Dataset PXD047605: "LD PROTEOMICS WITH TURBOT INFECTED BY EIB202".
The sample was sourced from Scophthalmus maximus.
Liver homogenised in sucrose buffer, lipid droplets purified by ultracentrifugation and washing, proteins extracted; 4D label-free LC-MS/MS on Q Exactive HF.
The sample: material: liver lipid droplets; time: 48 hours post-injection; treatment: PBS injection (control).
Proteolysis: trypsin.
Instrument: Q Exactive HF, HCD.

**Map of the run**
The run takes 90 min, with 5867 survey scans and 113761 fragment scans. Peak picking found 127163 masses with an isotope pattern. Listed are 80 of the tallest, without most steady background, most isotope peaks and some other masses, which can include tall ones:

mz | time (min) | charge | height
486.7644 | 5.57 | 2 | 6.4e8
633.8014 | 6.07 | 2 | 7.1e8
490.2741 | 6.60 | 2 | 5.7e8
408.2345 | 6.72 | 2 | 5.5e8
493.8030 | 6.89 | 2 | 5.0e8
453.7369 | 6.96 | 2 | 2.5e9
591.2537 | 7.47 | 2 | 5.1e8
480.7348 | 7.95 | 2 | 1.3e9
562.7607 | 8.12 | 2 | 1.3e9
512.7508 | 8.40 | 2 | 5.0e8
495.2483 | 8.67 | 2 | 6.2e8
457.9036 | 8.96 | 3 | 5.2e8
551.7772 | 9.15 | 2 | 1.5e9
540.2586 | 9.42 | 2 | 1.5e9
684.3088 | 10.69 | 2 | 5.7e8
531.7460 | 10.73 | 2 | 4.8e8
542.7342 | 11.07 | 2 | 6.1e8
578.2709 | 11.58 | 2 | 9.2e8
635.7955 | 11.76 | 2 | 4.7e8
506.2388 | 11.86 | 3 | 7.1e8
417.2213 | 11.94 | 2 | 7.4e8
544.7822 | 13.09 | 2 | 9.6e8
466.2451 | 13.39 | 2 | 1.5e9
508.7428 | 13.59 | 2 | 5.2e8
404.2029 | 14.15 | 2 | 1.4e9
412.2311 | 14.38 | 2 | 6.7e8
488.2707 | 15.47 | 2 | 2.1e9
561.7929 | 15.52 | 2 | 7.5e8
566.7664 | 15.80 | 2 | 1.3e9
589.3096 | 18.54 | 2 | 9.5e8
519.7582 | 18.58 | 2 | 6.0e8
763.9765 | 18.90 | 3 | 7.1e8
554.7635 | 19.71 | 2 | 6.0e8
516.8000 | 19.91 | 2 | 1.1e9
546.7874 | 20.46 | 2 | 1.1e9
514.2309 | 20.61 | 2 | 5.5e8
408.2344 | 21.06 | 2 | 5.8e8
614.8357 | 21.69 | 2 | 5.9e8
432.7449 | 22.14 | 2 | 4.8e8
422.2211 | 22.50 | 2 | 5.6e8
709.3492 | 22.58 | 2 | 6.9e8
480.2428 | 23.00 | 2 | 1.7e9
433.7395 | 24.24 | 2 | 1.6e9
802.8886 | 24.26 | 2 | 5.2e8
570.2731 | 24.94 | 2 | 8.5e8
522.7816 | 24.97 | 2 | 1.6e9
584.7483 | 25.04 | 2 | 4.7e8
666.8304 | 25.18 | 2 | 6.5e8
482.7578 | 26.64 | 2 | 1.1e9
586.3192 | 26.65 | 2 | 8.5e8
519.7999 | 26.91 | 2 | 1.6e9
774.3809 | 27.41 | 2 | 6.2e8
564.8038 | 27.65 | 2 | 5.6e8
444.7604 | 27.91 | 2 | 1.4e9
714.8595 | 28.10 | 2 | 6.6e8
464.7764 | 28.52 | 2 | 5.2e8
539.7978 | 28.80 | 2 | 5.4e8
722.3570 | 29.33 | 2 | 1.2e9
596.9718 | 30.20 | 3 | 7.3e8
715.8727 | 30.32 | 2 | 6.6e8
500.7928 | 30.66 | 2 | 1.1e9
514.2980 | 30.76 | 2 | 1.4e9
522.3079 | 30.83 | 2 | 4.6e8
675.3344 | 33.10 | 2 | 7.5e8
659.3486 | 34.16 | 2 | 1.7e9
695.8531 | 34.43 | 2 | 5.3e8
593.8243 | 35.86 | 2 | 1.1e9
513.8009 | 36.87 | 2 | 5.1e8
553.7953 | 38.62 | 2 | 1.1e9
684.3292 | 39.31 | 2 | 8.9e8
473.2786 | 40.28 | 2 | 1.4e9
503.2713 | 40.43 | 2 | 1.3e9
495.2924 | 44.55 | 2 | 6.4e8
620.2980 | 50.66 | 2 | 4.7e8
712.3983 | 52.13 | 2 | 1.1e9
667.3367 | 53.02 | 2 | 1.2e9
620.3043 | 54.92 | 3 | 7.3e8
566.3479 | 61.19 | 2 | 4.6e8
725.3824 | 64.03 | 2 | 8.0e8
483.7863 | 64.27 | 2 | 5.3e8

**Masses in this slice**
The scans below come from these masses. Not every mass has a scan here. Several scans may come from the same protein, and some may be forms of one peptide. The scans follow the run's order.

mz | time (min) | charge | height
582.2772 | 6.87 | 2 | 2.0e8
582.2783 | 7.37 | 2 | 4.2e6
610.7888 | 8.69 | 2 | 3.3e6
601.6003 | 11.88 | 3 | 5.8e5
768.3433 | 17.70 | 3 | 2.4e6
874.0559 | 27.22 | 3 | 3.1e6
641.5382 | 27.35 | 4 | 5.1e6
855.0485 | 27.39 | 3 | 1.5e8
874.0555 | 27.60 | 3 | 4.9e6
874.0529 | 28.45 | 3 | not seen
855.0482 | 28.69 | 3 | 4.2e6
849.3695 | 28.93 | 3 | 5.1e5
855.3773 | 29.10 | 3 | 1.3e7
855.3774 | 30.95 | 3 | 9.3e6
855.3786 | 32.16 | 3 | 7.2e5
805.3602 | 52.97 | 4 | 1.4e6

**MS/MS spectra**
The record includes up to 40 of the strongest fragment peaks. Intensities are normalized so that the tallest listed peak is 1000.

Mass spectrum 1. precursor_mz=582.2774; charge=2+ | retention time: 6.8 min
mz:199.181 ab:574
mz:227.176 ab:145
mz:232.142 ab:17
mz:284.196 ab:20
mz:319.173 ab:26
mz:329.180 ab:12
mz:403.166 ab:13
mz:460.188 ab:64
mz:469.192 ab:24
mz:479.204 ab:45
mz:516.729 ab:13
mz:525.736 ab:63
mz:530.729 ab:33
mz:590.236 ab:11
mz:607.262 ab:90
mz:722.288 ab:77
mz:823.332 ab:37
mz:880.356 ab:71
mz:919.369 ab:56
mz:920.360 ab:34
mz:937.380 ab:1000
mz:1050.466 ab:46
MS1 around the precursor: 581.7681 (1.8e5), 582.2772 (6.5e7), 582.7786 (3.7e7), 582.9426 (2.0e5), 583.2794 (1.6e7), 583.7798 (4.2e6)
Candidates:
  LIGGTDQC[Carbamidomethyl]SGR, probability 0.99
From: Soluble scavenger receptor cysteine-rich domain-containing protein SSC5D (SMAX5B_008157, A0A2U9CTD0)
Peak labels: 199.181 a2; 227.176 b2; 232.142 y2; 284.196 b3; 319.173 y3; 329.180 IGGT internal; 403.166 y7-H2O²⁺; 460.188 y9-H2O²⁺; 469.192 y9²⁺; 479.204 y4; 516.729 y10-H2O²⁺; 525.736 y10²⁺; 590.236 y5-NH3; 607.262 y5; 722.288 y6; 823.332 y7; 880.356 y8; 919.369 y9-H2O; 920.360 y9-NH3; 937.380 y9; 1050.466 y10

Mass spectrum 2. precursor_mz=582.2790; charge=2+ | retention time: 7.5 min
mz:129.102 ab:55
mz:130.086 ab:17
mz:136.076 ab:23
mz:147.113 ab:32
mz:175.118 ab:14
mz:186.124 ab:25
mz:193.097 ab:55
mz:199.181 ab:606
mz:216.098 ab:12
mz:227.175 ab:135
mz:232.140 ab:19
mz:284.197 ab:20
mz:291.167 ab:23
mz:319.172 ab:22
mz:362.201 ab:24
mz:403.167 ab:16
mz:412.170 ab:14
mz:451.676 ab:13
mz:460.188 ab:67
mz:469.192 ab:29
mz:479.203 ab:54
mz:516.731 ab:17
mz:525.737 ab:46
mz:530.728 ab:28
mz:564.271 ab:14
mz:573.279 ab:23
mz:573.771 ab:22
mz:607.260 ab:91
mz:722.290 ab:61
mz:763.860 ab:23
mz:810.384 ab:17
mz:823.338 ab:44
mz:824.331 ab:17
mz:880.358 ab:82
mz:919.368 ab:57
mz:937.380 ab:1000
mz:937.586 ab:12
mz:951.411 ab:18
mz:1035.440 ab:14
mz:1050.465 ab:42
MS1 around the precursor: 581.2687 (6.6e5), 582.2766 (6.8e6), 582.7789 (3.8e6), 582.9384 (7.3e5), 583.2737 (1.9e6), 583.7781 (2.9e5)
Same precursor as scan 1. Recurring here: scan 1's y5, y6, y7, y8, y9, y9²⁺, y10 and y10²⁺.
Candidates:
  LIGGTDQC[Carbamidomethyl]SGR, probability 0.99
From: Soluble scavenger receptor cysteine-rich domain-containing protein SSC5D (SMAX5B_008157, A0A2U9CTD0)
Peak labels: 175.118 y1; 199.181 a2; 216.098 GGT internal; 227.175 b2; 232.140 y2; 284.197 b3; 319.172 y3; 403.167 y7-H2O²⁺; 412.170 y7²⁺; 460.188 y9-H2O²⁺; 469.192 y9²⁺; 479.203 y4; 516.731 y10-H2O²⁺; 525.737 y10²⁺; 573.279 parent-H2O²⁺; 573.771 parent-NH3²⁺; 607.260 y5; 722.290 y6; 823.338 y7; 880.358 y8; 919.368 y9-H2O; 937.380 y9; 1050.465 y10

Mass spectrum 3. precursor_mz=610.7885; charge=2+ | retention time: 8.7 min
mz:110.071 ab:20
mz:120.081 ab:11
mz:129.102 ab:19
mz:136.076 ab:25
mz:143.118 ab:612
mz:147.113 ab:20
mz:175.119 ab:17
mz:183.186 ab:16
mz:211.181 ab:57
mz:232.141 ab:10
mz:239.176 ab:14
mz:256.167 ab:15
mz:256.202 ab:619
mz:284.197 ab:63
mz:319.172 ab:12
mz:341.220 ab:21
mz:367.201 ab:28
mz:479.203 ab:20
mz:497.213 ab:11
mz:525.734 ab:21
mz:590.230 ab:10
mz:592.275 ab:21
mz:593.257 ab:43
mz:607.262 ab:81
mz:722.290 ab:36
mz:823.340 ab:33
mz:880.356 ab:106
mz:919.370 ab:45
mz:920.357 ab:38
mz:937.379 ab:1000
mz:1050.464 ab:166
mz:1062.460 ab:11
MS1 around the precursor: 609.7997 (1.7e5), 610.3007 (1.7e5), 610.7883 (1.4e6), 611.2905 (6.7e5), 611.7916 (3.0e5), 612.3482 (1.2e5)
Compared with scan 2, the neutral mass is about 57.02 Da heavier. Shared peaks include scan 2's y4, y5, y6, y7, y8, y9, y10 and y10²⁺. Shifted by that mass: that scan's b2 to 284.197, b3 to 341.220.
Candidates:
  [Carbamidomethyl]-LIGGTDQC[Carbamidomethyl]SGR, probability 0.80
  another sequence or form, probability 0.20
From: Soluble scavenger receptor cysteine-rich domain-containing protein SSC5D (SMAX5B_008157, A0A2U9CTD0), if the peptide is right
Peak labels: 143.118 a1; 175.119 y1; 232.141 y2; 256.202 a2; 284.197 b2; 319.172 y3; 341.220 b3; 479.203 y4; 525.734 y10²⁺; 590.230 y5-NH3; 607.262 y5; 722.290 y6; 823.340 y7; 880.356 y8; 919.370 y9-H2O; 920.357 y9-NH3; 937.379 y9; 1050.464 y10

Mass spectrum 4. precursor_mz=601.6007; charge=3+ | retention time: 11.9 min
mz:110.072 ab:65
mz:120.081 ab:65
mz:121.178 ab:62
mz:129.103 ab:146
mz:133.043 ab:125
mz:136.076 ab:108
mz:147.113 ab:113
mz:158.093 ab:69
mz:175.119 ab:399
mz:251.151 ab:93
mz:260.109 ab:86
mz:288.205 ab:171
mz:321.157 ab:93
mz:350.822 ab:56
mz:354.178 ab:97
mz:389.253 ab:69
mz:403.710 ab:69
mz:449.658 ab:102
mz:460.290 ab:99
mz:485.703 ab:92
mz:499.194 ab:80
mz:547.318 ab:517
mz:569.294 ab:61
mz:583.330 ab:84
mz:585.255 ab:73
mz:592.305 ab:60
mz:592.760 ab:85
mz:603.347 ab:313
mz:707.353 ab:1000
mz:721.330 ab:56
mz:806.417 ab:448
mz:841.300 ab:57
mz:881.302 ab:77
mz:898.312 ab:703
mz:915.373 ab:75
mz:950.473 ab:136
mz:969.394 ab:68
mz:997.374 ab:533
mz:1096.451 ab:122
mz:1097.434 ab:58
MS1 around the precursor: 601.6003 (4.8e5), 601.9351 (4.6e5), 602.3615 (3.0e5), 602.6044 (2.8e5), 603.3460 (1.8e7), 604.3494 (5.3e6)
Candidates:
  NC[Carbamidomethyl]GHGEDAGVVC[Carbamidomethyl]SATIR, probability 0.99
From: Soluble scavenger receptor cysteine-rich domain-containing protein SSC5D (SMAX5B_008157, A0A2U9CTD0)
Peak labels: 110.072 imm(H); 133.043 imm(C(cam)); 158.093 y1-NH3; 175.119 y1; 260.109 VC[Carbamidomethyl] internal; 288.205 y2; 354.178 y6²⁺; 389.253 y3; 403.710 y7²⁺; 449.658 b9²⁺; 460.290 y4; 499.194 b10²⁺; 547.318 y5; 707.353 y6; 806.417 y7; 841.300 b8; 898.312 b9; 997.374 b10; 1096.451 b11

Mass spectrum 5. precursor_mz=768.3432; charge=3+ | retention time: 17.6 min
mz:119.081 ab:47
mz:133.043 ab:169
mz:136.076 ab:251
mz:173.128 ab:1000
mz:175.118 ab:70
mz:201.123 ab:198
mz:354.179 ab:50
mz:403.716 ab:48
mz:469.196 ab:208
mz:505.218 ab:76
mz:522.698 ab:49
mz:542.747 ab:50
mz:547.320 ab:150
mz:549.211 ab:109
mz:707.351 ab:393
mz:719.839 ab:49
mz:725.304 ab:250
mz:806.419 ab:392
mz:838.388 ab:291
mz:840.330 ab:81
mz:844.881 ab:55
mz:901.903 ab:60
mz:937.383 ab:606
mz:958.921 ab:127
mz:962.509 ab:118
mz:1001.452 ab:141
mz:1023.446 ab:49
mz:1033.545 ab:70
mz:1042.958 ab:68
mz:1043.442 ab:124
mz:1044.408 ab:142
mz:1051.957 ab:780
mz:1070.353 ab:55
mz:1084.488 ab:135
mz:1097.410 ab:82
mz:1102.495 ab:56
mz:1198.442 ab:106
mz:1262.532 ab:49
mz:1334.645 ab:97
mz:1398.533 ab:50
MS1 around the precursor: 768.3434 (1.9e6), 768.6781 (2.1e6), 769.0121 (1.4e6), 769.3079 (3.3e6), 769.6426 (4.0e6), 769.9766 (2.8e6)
Against scan 4, the neutral mass is about 500.23 Da heavier. Shared peaks include that scan's y1, y5, y6, y6²⁺, y7 and y7²⁺. Shifted by that mass: that scan's b9 to 1398.533 (b14 here).
Candidates:
  SIGENNC[Carbamidomethyl]GHGEDAGVVC[Carbamidomethyl]SATIR, probability 0.99
From: Soluble scavenger receptor cysteine-rich domain-containing protein SSC5D (SMAX5B_008157, A0A2U9CTD0)
Peak labels: 133.043 imm(C(cam)); 173.128 a2; 175.118 y1; 201.123 b2; 354.179 y6²⁺; 403.716 y7²⁺; 547.320 y5; 707.351 y6; 806.419 y7; 844.881 y16²⁺; 901.903 y17²⁺; 958.921 y18²⁺; 962.509 y9; 1023.446 y19²⁺; 1033.545 y10; 1042.958 y20-H2O²⁺; 1043.442 y20-NH3²⁺; 1051.957 y20²⁺; 1334.645 y13; 1398.533 b14

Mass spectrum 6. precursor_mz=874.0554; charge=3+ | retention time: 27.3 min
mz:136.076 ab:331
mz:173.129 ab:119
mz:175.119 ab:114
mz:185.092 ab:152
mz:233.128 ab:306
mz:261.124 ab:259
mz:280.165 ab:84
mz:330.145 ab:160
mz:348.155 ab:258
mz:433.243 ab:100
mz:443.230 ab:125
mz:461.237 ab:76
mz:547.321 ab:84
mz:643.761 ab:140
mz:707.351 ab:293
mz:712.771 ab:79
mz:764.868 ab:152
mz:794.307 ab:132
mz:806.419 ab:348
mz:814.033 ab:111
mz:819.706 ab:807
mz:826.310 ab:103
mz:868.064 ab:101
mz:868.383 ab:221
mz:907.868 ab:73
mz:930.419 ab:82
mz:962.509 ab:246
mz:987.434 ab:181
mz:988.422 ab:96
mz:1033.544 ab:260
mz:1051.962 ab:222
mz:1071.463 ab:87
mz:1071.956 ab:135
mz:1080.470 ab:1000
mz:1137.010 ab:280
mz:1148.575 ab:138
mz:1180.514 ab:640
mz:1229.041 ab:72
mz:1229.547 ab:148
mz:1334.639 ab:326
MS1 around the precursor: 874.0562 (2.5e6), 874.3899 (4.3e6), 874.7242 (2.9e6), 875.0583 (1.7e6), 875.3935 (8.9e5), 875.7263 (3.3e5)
Relative to scan 5, the neutral mass is about 317.14 Da heavier. Recurring here: scan 5's y1, y5, y6, y7, y9, y10 and y13.
Candidates:
  YPSIGENNC[Carbamidomethyl]GH[Carbamidomethyl]GEDAGVVC[Carbamidomethyl]SATIR, probability 0.70
  another sequence or form, probability 0.30
From: Soluble scavenger receptor cysteine-rich domain-containing protein SSC5D (SMAX5B_008157, A0A2U9CTD0), if the peptide is right
Peak labels: 136.076 imm(Y); 175.119 y1; 185.092 PS internal; 233.128 a2; 261.124 b2; 330.145 b3-H2O; 348.155 b3; 433.243 a4; 443.230 b4-H2O; 461.237 b4; 547.321 y5; 643.761 b11²⁺; 707.351 y6; 764.868 y14²⁺; 794.307 b14²⁺; 806.419 y7; 819.706 y23³⁺; 868.064 parent-H2O³⁺; 868.383 parent-NH3³⁺; 907.868 b17²⁺; 930.419 y17²⁺; 962.509 y9; 987.434 y18²⁺; 1033.544 y10; 1051.962 y19²⁺; 1071.463 y20-H2O²⁺; 1071.956 y20-NH3²⁺; 1080.470 y20²⁺; 1137.010 y21²⁺; 1148.575 y11; 1180.514 y22²⁺; 1229.041 y23²⁺; 1229.547 y23²⁺ 13C; 1334.639 y13

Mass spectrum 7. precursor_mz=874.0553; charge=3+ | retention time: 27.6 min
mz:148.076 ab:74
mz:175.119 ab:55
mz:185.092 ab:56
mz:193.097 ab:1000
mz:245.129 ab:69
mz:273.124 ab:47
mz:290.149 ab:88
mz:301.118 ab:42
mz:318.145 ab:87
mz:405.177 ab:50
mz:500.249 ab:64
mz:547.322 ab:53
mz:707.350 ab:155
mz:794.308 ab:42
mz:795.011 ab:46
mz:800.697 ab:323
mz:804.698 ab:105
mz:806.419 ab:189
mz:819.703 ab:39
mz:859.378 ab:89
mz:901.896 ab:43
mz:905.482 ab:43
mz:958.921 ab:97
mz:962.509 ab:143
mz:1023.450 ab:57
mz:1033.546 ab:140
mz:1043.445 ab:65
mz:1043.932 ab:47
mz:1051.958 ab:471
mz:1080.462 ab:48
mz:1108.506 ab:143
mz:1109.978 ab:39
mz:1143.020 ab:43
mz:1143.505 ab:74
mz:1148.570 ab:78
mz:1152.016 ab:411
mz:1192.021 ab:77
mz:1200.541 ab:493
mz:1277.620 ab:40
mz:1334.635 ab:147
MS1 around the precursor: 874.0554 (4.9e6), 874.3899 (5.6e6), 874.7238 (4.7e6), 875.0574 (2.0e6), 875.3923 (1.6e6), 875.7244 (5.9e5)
Relative to scan 5, the neutral mass is about 317.14 Da heavier. Shared peaks include scan 5's y7, y9, y10, y13, y17²⁺, y18²⁺, y19²⁺ and y20²⁺.
Candidates:
  [Carbamidomethyl]-YPSIGENNC[Carbamidomethyl]GHGEDAGVVC[Carbamidomethyl]SATIR, probability 0.85
  another sequence or form, probability 0.15
From: Soluble scavenger receptor cysteine-rich domain-containing protein SSC5D (SMAX5B_008157, A0A2U9CTD0)
Peak labels: 175.119 y1; 185.092 PS internal; 193.097 a1; 290.149 a2; 318.145 b2; 405.177 b3; 500.249 b4-H2O; 547.322 y5; 707.350 y6; 794.308 b14²⁺; 800.697 y23³⁺; 806.419 y7; 901.896 y17²⁺; 905.482 y8; 958.921 y18²⁺; 962.509 y9; 1023.450 y19²⁺; 1033.546 y10; 1043.445 y20-NH3²⁺; 1051.958 y20²⁺; 1108.506 y21²⁺; 1143.020 y22-H2O²⁺; 1143.505 y22-NH3²⁺; 1148.570 y11; 1152.016 y22²⁺; 1192.021 y23-NH3²⁺; 1200.541 y23²⁺; 1277.620 y12; 1334.635 y13

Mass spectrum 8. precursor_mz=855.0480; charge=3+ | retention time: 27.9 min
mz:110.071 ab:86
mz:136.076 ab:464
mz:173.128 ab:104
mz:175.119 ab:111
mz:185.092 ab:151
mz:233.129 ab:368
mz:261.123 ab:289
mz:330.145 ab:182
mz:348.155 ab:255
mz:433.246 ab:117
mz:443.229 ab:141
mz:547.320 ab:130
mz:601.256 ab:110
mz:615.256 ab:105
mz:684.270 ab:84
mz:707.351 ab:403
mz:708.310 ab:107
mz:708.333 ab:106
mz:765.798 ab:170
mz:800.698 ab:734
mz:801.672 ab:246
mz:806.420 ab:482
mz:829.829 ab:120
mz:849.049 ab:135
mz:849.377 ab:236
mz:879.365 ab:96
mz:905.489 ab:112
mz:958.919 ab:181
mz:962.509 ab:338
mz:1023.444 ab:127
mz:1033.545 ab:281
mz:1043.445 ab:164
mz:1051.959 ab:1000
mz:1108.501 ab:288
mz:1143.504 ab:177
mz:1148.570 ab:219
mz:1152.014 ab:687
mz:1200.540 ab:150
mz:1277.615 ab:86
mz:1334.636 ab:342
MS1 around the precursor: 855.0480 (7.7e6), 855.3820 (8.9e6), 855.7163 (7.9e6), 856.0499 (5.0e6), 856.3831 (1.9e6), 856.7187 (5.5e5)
Relative to scan 7, this peptide measures about 57.02 Da lighter. Shared peaks include scan 7's y13, y18²⁺, y19²⁺, y20²⁺, y21²⁺, y22²⁺, y23²⁺ and y23³⁺. Shifted by that mass, divided by the ion's charge: that scan's b2 to 261.123, b3 to 348.155, b14²⁺ to 765.798.
Candidates:
  YPSIGENNC[Carbamidomethyl]GHGEDAGVVC[Carbamidomethyl]SATIR, probability 0.99
From: Soluble scavenger receptor cysteine-rich domain-containing protein SSC5D (SMAX5B_008157, A0A2U9CTD0)
Peak labels: 110.071 imm(H); 136.076 imm(Y); 175.119 y1; 185.092 PS internal; 233.129 a2; 261.123 b2; 330.145 b3-H2O; 348.155 b3; 443.229 b4-H2O; 547.320 y5; 615.256 b11²⁺; 707.351 y6; 765.798 b14²⁺; 800.698 y23³⁺; 806.420 y7; 829.829 b16²⁺; 849.049 parent-H2O³⁺; 849.377 parent-NH3³⁺; 879.365 b17²⁺; 905.489 y8; 958.919 y18²⁺; 962.509 y9; 1023.444 y19²⁺; 1033.545 y10; 1043.445 y20-NH3²⁺; 1051.959 y20²⁺; 1108.501 y21²⁺; 1143.504 y22-NH3²⁺; 1148.570 y11; 1152.014 y22²⁺; 1200.540 y23²⁺; 1277.615 y12; 1334.636 y13

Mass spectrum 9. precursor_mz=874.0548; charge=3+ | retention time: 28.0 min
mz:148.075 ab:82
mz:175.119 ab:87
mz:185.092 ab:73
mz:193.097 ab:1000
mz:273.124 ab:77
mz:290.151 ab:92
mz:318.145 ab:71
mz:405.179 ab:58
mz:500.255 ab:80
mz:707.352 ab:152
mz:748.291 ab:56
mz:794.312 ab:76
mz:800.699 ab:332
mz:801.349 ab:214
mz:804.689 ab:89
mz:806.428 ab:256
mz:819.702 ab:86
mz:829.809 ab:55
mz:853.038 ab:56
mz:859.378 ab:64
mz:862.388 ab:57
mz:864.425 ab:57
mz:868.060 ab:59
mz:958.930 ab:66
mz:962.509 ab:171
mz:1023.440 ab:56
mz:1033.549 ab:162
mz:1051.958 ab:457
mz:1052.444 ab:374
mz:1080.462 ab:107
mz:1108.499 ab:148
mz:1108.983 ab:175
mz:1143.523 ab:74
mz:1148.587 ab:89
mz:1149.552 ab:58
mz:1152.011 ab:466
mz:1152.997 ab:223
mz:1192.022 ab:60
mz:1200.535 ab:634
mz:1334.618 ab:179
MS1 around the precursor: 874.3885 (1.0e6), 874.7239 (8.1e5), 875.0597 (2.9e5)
The same precursor as scan 7 and at about the same time. Recurring here: scan 7's y13, y18²⁺, y19²⁺, y20²⁺, y21²⁺, y22²⁺, y23²⁺ and y23³⁺.
Candidates:
  [Carbamidomethyl]-YPSIGENNC[Carbamidomethyl]GHGEDAGVVC[Carbamidomethyl]SATIR, probability 0.80
  another sequence or form, probability 0.20
From: Soluble scavenger receptor cysteine-rich domain-containing protein SSC5D (SMAX5B_008157, A0A2U9CTD0), if the peptide is right
Peak labels: 175.119 y1; 185.092 PS internal; 193.097 a1; 290.151 a2; 318.145 b2; 405.179 b3; 500.255 b4-H2O; 707.352 y6; 794.312 b14²⁺; 800.699 y23³⁺; 801.349 b7-NH3; 806.428 y7; 868.060 parent-H2O³⁺; 958.930 y18²⁺; 962.509 y9; 1023.440 y19²⁺; 1033.549 y10; 1051.958 y20²⁺; 1108.499 y21²⁺; 1148.587 y11; 1152.011 y22²⁺; 1192.022 y23-NH3²⁺; 1200.535 y23²⁺; 1334.618 y13

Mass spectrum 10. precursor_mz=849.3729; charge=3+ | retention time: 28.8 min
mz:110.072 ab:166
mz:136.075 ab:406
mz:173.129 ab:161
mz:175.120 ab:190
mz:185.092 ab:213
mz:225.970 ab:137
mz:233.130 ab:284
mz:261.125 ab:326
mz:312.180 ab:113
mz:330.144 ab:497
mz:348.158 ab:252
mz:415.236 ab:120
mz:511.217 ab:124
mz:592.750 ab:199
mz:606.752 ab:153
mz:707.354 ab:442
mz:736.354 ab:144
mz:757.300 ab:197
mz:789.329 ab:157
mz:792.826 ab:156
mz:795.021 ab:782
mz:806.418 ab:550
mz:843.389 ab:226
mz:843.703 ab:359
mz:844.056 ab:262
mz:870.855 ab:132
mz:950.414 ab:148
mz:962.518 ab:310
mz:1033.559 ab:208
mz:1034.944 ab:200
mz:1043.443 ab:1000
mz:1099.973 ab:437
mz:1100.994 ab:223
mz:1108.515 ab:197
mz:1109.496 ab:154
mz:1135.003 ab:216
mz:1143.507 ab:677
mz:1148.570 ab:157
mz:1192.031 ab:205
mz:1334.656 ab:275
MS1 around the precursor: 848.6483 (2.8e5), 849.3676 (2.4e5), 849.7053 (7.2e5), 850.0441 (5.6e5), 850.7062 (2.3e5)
Candidates:
  YPSIGENN[Ammonia-loss]C[Carbamidomethyl]GHGEDAGVVC[Carbamidomethyl]SATIR, probability 0.35
  YPSIGEN[Ammonia-loss]NC[Carbamidomethyl]GHGEDAGVVC[Carbamidomethyl]SATIR, probability 0.35
  another sequence or form, probability 0.30
Too few site-determining ions to place the modification firmly.
From: Soluble scavenger receptor cysteine-rich domain-containing protein SSC5D (SMAX5B_008157, A0A2U9CTD0), if the peptide is right
Peak labels (first sequence): 110.072 imm(H); 136.075 imm(Y); 175.120 y1; 185.092 PS internal; 233.130 a2; 261.125 b2; 330.144 b3-H2O; 348.158 b3; 606.752 b11²⁺; 707.354 y6; 736.354 y14²⁺; 757.300 b14²⁺; 795.021 y23³⁺; 806.418 y7; 843.389 parent-H2O³⁺; 843.703 parent-NH3³⁺; 870.855 b17²⁺; 950.414 y18²⁺; 962.518 y9; 1033.559 y10; 1034.944 y20-NH3²⁺; 1043.443 y20²⁺; 1099.973 y21²⁺; 1135.003 y22-NH3²⁺; 1143.507 y22²⁺; 1148.570 y11; 1192.031 y23²⁺; 1334.656 y13

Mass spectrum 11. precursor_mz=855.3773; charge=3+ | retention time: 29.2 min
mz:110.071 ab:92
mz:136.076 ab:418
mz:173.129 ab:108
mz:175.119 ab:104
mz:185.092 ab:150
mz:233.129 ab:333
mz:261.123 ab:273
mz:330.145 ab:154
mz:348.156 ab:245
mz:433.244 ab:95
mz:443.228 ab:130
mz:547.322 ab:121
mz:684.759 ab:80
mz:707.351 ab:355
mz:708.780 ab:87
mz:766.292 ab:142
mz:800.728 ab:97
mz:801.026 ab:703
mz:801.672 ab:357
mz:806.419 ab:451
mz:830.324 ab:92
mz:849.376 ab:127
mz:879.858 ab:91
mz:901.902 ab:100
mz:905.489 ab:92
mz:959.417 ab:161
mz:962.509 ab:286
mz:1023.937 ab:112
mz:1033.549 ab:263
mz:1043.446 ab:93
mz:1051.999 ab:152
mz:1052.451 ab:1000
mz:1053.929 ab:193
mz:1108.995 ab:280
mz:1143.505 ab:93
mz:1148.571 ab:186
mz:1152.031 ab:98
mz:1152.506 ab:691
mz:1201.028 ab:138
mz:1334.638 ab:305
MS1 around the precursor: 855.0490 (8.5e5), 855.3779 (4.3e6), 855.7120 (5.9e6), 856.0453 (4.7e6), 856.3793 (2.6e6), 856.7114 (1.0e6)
Against scan 8, the neutral mass is about 0.99 Da heavier. Recurring here: that scan's y5, y6, y7, y8, y9, y10, y11 and y13. Shifted by that mass, divided by the ion's charge: scan 8's b14²⁺ to 766.292, b16²⁺ to 830.324, b17²⁺ to 879.858, y18²⁺ to 959.417, y19²⁺ to 1023.937.
Candidates:
  YPSIGEN[Deamidated]NC[Carbamidomethyl]GHGEDAGVVC[Carbamidomethyl]SATIR, probability 0.90
  YPSIGENN[Deamidated]C[Carbamidomethyl]GHGEDAGVVC[Carbamidomethyl]SATIR, probability 0.05
Too few site-determining ions to place the modification firmly.
From: Soluble scavenger receptor cysteine-rich domain-containing protein SSC5D (SMAX5B_008157, A0A2U9CTD0)
Peak labels (first sequence): 110.071 imm(H); 136.076 imm(Y); 175.119 y1; 185.092 PS internal; 233.129 a2; 261.123 b2; 330.145 b3-H2O; 348.156 b3; 443.228 b4-H2O; 547.322 y5; 707.351 y6; 708.780 b13²⁺; 766.292 b14²⁺; 801.026 y23³⁺; 806.419 y7; 830.324 b16²⁺; 849.376 parent-H2O³⁺; 879.858 b17²⁺; 901.902 y17²⁺; 905.489 y8; 959.417 y18²⁺; 962.509 y9; 1023.937 y19²⁺; 1033.549 y10; 1043.446 y20-H2O²⁺; 1052.451 y20²⁺; 1108.995 y21²⁺; 1143.505 y22-H2O²⁺; 1148.571 y11; 1152.506 y22²⁺; 1201.028 y23²⁺; 1334.638 y13

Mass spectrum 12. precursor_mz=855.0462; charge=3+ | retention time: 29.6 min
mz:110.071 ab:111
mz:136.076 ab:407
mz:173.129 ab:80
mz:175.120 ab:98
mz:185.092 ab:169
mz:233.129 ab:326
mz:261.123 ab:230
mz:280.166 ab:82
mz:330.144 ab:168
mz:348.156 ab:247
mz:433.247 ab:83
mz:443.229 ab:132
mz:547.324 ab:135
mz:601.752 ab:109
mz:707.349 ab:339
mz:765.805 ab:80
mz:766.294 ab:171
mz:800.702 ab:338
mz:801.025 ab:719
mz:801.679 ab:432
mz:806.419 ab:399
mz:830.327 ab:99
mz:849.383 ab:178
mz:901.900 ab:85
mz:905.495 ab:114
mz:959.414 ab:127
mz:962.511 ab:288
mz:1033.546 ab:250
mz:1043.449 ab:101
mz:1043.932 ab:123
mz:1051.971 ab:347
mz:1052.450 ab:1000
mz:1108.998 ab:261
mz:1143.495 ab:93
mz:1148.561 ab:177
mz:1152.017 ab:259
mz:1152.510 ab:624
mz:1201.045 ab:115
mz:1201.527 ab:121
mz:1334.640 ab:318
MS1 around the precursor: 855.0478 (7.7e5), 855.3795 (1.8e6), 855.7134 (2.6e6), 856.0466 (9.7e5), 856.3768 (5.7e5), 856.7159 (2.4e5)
The same precursor as scan 8, but 2 min later. Recurring here: that scan's y6, y7, y8, y9, y10, y11, y13 and y22²⁺.
Candidates:
  YPSIGENNC[Carbamidomethyl]GHGEDAGVVC[Carbamidomethyl]SATIR, probability 0.99
From: Soluble scavenger receptor cysteine-rich domain-containing protein SSC5D (SMAX5B_008157, A0A2U9CTD0)
Peak labels: 110.071 imm(H); 136.076 imm(Y); 175.120 y1; 185.092 PS internal; 233.129 a2; 261.123 b2; 330.144 b3-H2O; 348.156 b3; 443.229 b4-H2O; 547.324 y5; 707.349 y6; 765.805 b14²⁺; 806.419 y7; 849.383 parent-NH3³⁺; 901.900 y17²⁺; 905.495 y8; 962.511 y9; 1033.546 y10; 1043.449 y20-NH3²⁺; 1143.495 y22-NH3²⁺; 1148.561 y11; 1152.017 y22²⁺; 1152.510 y22²⁺ 13C; 1334.640 y13

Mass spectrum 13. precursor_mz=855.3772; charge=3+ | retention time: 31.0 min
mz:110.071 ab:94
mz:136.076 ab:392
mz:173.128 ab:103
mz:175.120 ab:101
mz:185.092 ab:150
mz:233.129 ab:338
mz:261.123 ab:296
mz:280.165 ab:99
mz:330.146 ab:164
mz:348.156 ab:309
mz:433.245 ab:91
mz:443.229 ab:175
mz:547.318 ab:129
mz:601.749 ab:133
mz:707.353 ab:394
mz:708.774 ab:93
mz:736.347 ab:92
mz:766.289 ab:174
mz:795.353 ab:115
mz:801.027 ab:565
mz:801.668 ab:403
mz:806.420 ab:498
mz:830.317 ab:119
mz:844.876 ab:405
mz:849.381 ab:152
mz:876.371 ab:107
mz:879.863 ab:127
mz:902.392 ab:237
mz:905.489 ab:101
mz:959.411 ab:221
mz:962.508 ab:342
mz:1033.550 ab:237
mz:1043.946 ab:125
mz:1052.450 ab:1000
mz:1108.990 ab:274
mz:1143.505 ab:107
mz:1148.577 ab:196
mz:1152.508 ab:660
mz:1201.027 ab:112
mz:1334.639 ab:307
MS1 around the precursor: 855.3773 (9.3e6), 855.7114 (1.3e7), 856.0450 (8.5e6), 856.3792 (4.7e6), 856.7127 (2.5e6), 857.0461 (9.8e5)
The same precursor as scan 11, but 2 min later. A modification may sit on another residue here, which would move the fragments between the two sites. Shared peaks include scan 11's y11, y13, y18²⁺, y20²⁺, y21²⁺, y22²⁺, y23²⁺ and y23³⁺.
Candidates:
  YPSIGENN[Deamidated]C[Carbamidomethyl]GHGEDAGVVC[Carbamidomethyl]SATIR, probability 0.95
From: Soluble scavenger receptor cysteine-rich domain-containing protein SSC5D (SMAX5B_008157, A0A2U9CTD0)
Peak labels: 110.071 imm(H); 136.076 imm(Y); 175.120 y1; 185.092 PS internal; 233.129 a2; 261.123 b2; 330.146 b3-H2O; 348.156 b3; 443.229 b4-H2O; 547.318 y5; 707.353 y6; 708.774 b13²⁺; 736.347 y14²⁺; 766.289 b14²⁺; 801.027 y23³⁺; 806.420 y7; 830.317 b16²⁺; 844.876 y16²⁺; 849.381 parent-H2O³⁺; 876.371 b8; 879.863 b17²⁺; 902.392 y17²⁺; 905.489 y8; 959.411 y18²⁺; 962.508 y9; 1033.550 y10; 1043.946 y20-NH3²⁺; 1052.450 y20²⁺; 1108.990 y21²⁺; 1143.505 y22-H2O²⁺; 1148.577 y11; 1152.508 y22²⁺; 1201.027 y23²⁺; 1334.639 y13

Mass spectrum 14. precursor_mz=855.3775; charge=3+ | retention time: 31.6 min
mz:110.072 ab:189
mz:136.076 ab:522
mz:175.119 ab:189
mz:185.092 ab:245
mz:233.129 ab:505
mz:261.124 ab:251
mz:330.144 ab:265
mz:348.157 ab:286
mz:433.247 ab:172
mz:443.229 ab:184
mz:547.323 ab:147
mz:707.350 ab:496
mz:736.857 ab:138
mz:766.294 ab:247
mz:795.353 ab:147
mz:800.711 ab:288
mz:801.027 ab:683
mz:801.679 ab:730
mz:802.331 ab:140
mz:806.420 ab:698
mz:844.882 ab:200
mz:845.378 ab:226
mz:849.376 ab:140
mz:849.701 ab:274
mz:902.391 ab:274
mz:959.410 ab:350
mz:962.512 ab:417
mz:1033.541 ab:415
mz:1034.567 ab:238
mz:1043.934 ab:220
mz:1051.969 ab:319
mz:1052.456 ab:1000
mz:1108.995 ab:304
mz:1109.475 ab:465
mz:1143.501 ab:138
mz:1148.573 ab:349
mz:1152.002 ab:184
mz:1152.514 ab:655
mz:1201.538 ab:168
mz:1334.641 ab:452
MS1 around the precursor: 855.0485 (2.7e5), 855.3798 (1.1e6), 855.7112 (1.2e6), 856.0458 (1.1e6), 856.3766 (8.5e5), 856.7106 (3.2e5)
The same precursor as scan 11, but 2 min later. A modification may sit on another residue here, which would move the fragments between the two sites. Shared peaks include scan 11's y10, y11, y13, y18²⁺, y20²⁺, y21²⁺, y22²⁺ and y23³⁺.
Candidates:
  YPSIGENN[Deamidated]C[Carbamidomethyl]GHGEDAGVVC[Carbamidomethyl]SATIR, probability 0.90
  YPSIGEN[Deamidated]NC[Carbamidomethyl]GHGEDAGVVC[Carbamidomethyl]SATIR, probability 0.05
Too few site-determining ions to place the modification firmly.
From: Soluble scavenger receptor cysteine-rich domain-containing protein SSC5D (SMAX5B_008157, A0A2U9CTD0)
Peak labels (first sequence): 110.072 imm(H); 136.076 imm(Y); 175.119 y1; 185.092 PS internal; 233.129 a2; 261.124 b2; 330.144 b3-H2O; 348.157 b3; 443.229 b4-H2O; 547.323 y5; 707.350 y6; 766.294 b14²⁺; 801.027 y23³⁺; 806.420 y7; 844.882 y16²⁺; 845.378 y16²⁺ 13C; 849.376 parent-H2O³⁺; 849.701 parent-NH3³⁺; 902.391 y17²⁺; 959.410 y18²⁺; 962.512 y9; 1033.541 y10; 1052.456 y20²⁺; 1108.995 y21²⁺; 1143.501 y22-H2O²⁺; 1148.573 y11; 1152.514 y22²⁺; 1334.641 y13

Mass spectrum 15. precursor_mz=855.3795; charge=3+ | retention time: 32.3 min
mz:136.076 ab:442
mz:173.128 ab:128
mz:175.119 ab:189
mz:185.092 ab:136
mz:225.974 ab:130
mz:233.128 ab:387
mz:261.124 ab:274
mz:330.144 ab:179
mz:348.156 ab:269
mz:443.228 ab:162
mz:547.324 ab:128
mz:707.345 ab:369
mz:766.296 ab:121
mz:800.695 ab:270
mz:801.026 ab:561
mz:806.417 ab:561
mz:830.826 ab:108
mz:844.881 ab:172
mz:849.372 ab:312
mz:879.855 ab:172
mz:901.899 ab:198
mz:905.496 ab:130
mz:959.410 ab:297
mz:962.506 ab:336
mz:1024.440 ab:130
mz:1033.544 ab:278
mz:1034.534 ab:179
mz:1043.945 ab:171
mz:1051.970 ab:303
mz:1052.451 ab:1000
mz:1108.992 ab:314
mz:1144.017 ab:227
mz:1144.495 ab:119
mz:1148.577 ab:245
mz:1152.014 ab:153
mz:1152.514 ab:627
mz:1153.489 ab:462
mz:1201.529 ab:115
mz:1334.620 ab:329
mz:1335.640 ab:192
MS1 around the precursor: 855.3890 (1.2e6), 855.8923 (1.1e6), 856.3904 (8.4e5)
Same precursor as scan 14. A modification may sit on another residue here, which would move the fragments between the two sites. The peaks in common include that scan's y11, y13, y16²⁺, y18²⁺, y20²⁺, y21²⁺, y22²⁺ and y23³⁺.
Candidates:
  YPSIGEN[Deamidated]NC[Carbamidomethyl]GHGEDAGVVC[Carbamidomethyl]SATIR, probability 0.90
  YPSIGENN[Deamidated]C[Carbamidomethyl]GHGEDAGVVC[Carbamidomethyl]SATIR, probability 0.10
Too few site-determining ions to place the modification firmly.
From: Soluble scavenger receptor cysteine-rich domain-containing protein SSC5D (SMAX5B_008157, A0A2U9CTD0)
Peak labels (first sequence): 136.076 imm(Y); 175.119 y1; 185.092 PS internal; 233.128 a2; 261.124 b2; 330.144 b3-H2O; 348.156 b3; 443.228 b4-H2O; 547.324 y5; 707.345 y6; 766.296 b14²⁺; 801.026 y23³⁺; 806.417 y7; 844.881 y16²⁺; 849.372 parent-H2O³⁺; 879.855 b17²⁺; 901.899 y17²⁺; 905.496 y8; 959.410 y18²⁺; 962.506 y9; 1033.544 y10; 1043.945 y20-NH3²⁺; 1052.451 y20²⁺; 1108.992 y21²⁺; 1148.577 y11; 1152.514 y22²⁺; 1334.620 y13

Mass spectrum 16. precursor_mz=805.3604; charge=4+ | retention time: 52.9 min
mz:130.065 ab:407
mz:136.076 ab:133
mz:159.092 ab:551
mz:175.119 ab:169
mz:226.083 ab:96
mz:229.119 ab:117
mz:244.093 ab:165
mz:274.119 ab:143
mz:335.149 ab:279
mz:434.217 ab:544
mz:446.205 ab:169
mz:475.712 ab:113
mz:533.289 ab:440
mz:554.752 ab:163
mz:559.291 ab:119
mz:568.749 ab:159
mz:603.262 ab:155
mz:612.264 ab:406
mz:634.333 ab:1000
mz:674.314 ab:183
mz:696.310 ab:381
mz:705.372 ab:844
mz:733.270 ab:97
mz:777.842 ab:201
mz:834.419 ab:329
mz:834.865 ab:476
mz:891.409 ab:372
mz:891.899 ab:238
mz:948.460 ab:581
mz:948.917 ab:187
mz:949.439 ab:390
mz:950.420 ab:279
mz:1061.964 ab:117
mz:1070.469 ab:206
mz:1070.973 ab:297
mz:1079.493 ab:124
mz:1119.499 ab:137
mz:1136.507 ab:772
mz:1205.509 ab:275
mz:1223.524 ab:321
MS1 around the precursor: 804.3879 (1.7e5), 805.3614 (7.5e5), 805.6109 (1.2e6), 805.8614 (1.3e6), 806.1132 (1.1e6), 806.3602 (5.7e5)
Candidates:
  VEFHHGDQWSPAYNLN[Deamidated]WGMNEATVVC[Carbamidomethyl]R, probability 0.80
  VEFHHGDQWSPAYN[Deamidated]LNWGMNEATVVC[Carbamidomethyl]R, probability 0.10
From: Soluble scavenger receptor cysteine-rich domain-containing protein SSC5D (SMAX5B_008157, A0A2U9CTD0)
Peak labels (first sequence): 136.076 imm(Y); 159.092 imm(W); 175.119 y1; 229.119 b2; 244.093 DQ internal; 274.119 WS internal; 335.149 y2; 434.217 y3; 446.205 PAYN internal; 475.712 b8²⁺; 533.289 y4; 559.291 PAYNL internal; 568.749 b9²⁺; 603.262 b10-H2O²⁺; 612.264 b10²⁺; 634.333 y5; 674.314 PAYNLN[Deamidated] internal; 696.310 b12²⁺; 705.372 y6; 777.842 b13²⁺; 834.419 y7; 834.865 b14²⁺; 891.409 b15²⁺; 948.460 y8; 948.917 b16²⁺; 950.420 b8; 1061.964 b18-NH3²⁺; 1070.469 b18²⁺; 1070.973 b18²⁺ 13C; 1079.493 y9; 1119.499 y10-NH3; 1136.507 b9; 1205.509 b10-H2O; 1223.524 b10

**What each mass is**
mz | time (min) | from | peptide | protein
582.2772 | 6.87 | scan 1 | LIGGTDQC[Carbamidomethyl]SGR | Soluble scavenger receptor cysteine-rich domain-containing protein SSC5D (A0A2U9CTD0)
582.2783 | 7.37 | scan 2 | LIGGTDQC[Carbamidomethyl]SGR | Soluble scavenger receptor cysteine-rich domain-containing protein SSC5D (A0A2U9CTD0)
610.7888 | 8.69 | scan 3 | [Carbamidomethyl]-LIGGTDQC[Carbamidomethyl]SGR (uncertain) | Soluble scavenger receptor cysteine-rich domain-containing protein SSC5D (A0A2U9CTD0), if the peptide is right
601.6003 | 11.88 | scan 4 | NC[Carbamidomethyl]GHGEDAGVVC[Carbamidomethyl]SATIR | Soluble scavenger receptor cysteine-rich domain-containing protein SSC5D (A0A2U9CTD0)
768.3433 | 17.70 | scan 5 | SIGENNC[Carbamidomethyl]GHGEDAGVVC[Carbamidomethyl]SATIR | Soluble scavenger receptor cysteine-rich domain-containing protein SSC5D (A0A2U9CTD0)
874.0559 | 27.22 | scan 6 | YPSIGENNC[Carbamidomethyl]GH[Carbamidomethyl]GEDAGVVC[Carbamidomethyl]SATIR (uncertain) | Soluble scavenger receptor cysteine-rich domain-containing protein SSC5D (A0A2U9CTD0), if the peptide is right
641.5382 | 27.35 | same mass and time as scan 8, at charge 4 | YPSIGENNC[Carbamidomethyl]GHGEDAGVVC[Carbamidomethyl]SATIR | Soluble scavenger receptor cysteine-rich domain-containing protein SSC5D (A0A2U9CTD0)
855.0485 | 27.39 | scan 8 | YPSIGENNC[Carbamidomethyl]GHGEDAGVVC[Carbamidomethyl]SATIR | Soluble scavenger receptor cysteine-rich domain-containing protein SSC5D (A0A2U9CTD0)
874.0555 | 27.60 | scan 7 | [Carbamidomethyl]-YPSIGENNC[Carbamidomethyl]GHGEDAGVVC[Carbamidomethyl]SATIR | Soluble scavenger receptor cysteine-rich domain-containing protein SSC5D (A0A2U9CTD0)
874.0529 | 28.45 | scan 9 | [Carbamidomethyl]-YPSIGENNC[Carbamidomethyl]GHGEDAGVVC[Carbamidomethyl]SATIR (uncertain) | Soluble scavenger receptor cysteine-rich domain-containing protein SSC5D (A0A2U9CTD0), if the peptide is right
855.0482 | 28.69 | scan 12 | YPSIGENNC[Carbamidomethyl]GHGEDAGVVC[Carbamidomethyl]SATIR | Soluble scavenger receptor cysteine-rich domain-containing protein SSC5D (A0A2U9CTD0)
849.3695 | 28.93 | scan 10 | YPSIGENN[Ammonia-loss]C[Carbamidomethyl]GHGEDAGVVC[Carbamidomethyl]SATIR (only a guess) | Soluble scavenger receptor cysteine-rich domain-containing protein SSC5D (A0A2U9CTD0), if the peptide is right
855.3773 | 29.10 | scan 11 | YPSIGEN[Deamidated]NC[Carbamidomethyl]GHGEDAGVVC[Carbamidomethyl]SATIR (site uncertain) | Soluble scavenger receptor cysteine-rich domain-containing protein SSC5D (A0A2U9CTD0)
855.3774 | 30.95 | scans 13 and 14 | YPSIGENN[Deamidated]C[Carbamidomethyl]GHGEDAGVVC[Carbamidomethyl]SATIR | Soluble scavenger receptor cysteine-rich domain-containing protein SSC5D (A0A2U9CTD0)
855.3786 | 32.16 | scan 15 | YPSIGEN[Deamidated]NC[Carbamidomethyl]GHGEDAGVVC[Carbamidomethyl]SATIR (site uncertain) | Soluble scavenger receptor cysteine-rich domain-containing protein SSC5D (A0A2U9CTD0)
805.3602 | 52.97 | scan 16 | VEFHHGDQWSPAYNLN[Deamidated]WGMNEATVVC[Carbamidomethyl]R (uncertain) | Soluble scavenger receptor cysteine-rich domain-containing protein SSC5D (A0A2U9CTD0)

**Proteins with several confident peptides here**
- Scans 1, 2, 4, 5, 7, 8, 11, 12, 13, 14, 15 and 16: 5 peptides of Soluble scavenger receptor cysteine-rich domain-containing protein SSC5D (SMAX5B_008157, A0A2U9CTD0). These scans cover residues 742-803 of its 1497 residues. Scans 3, 6, 9 and 10 may belong here too.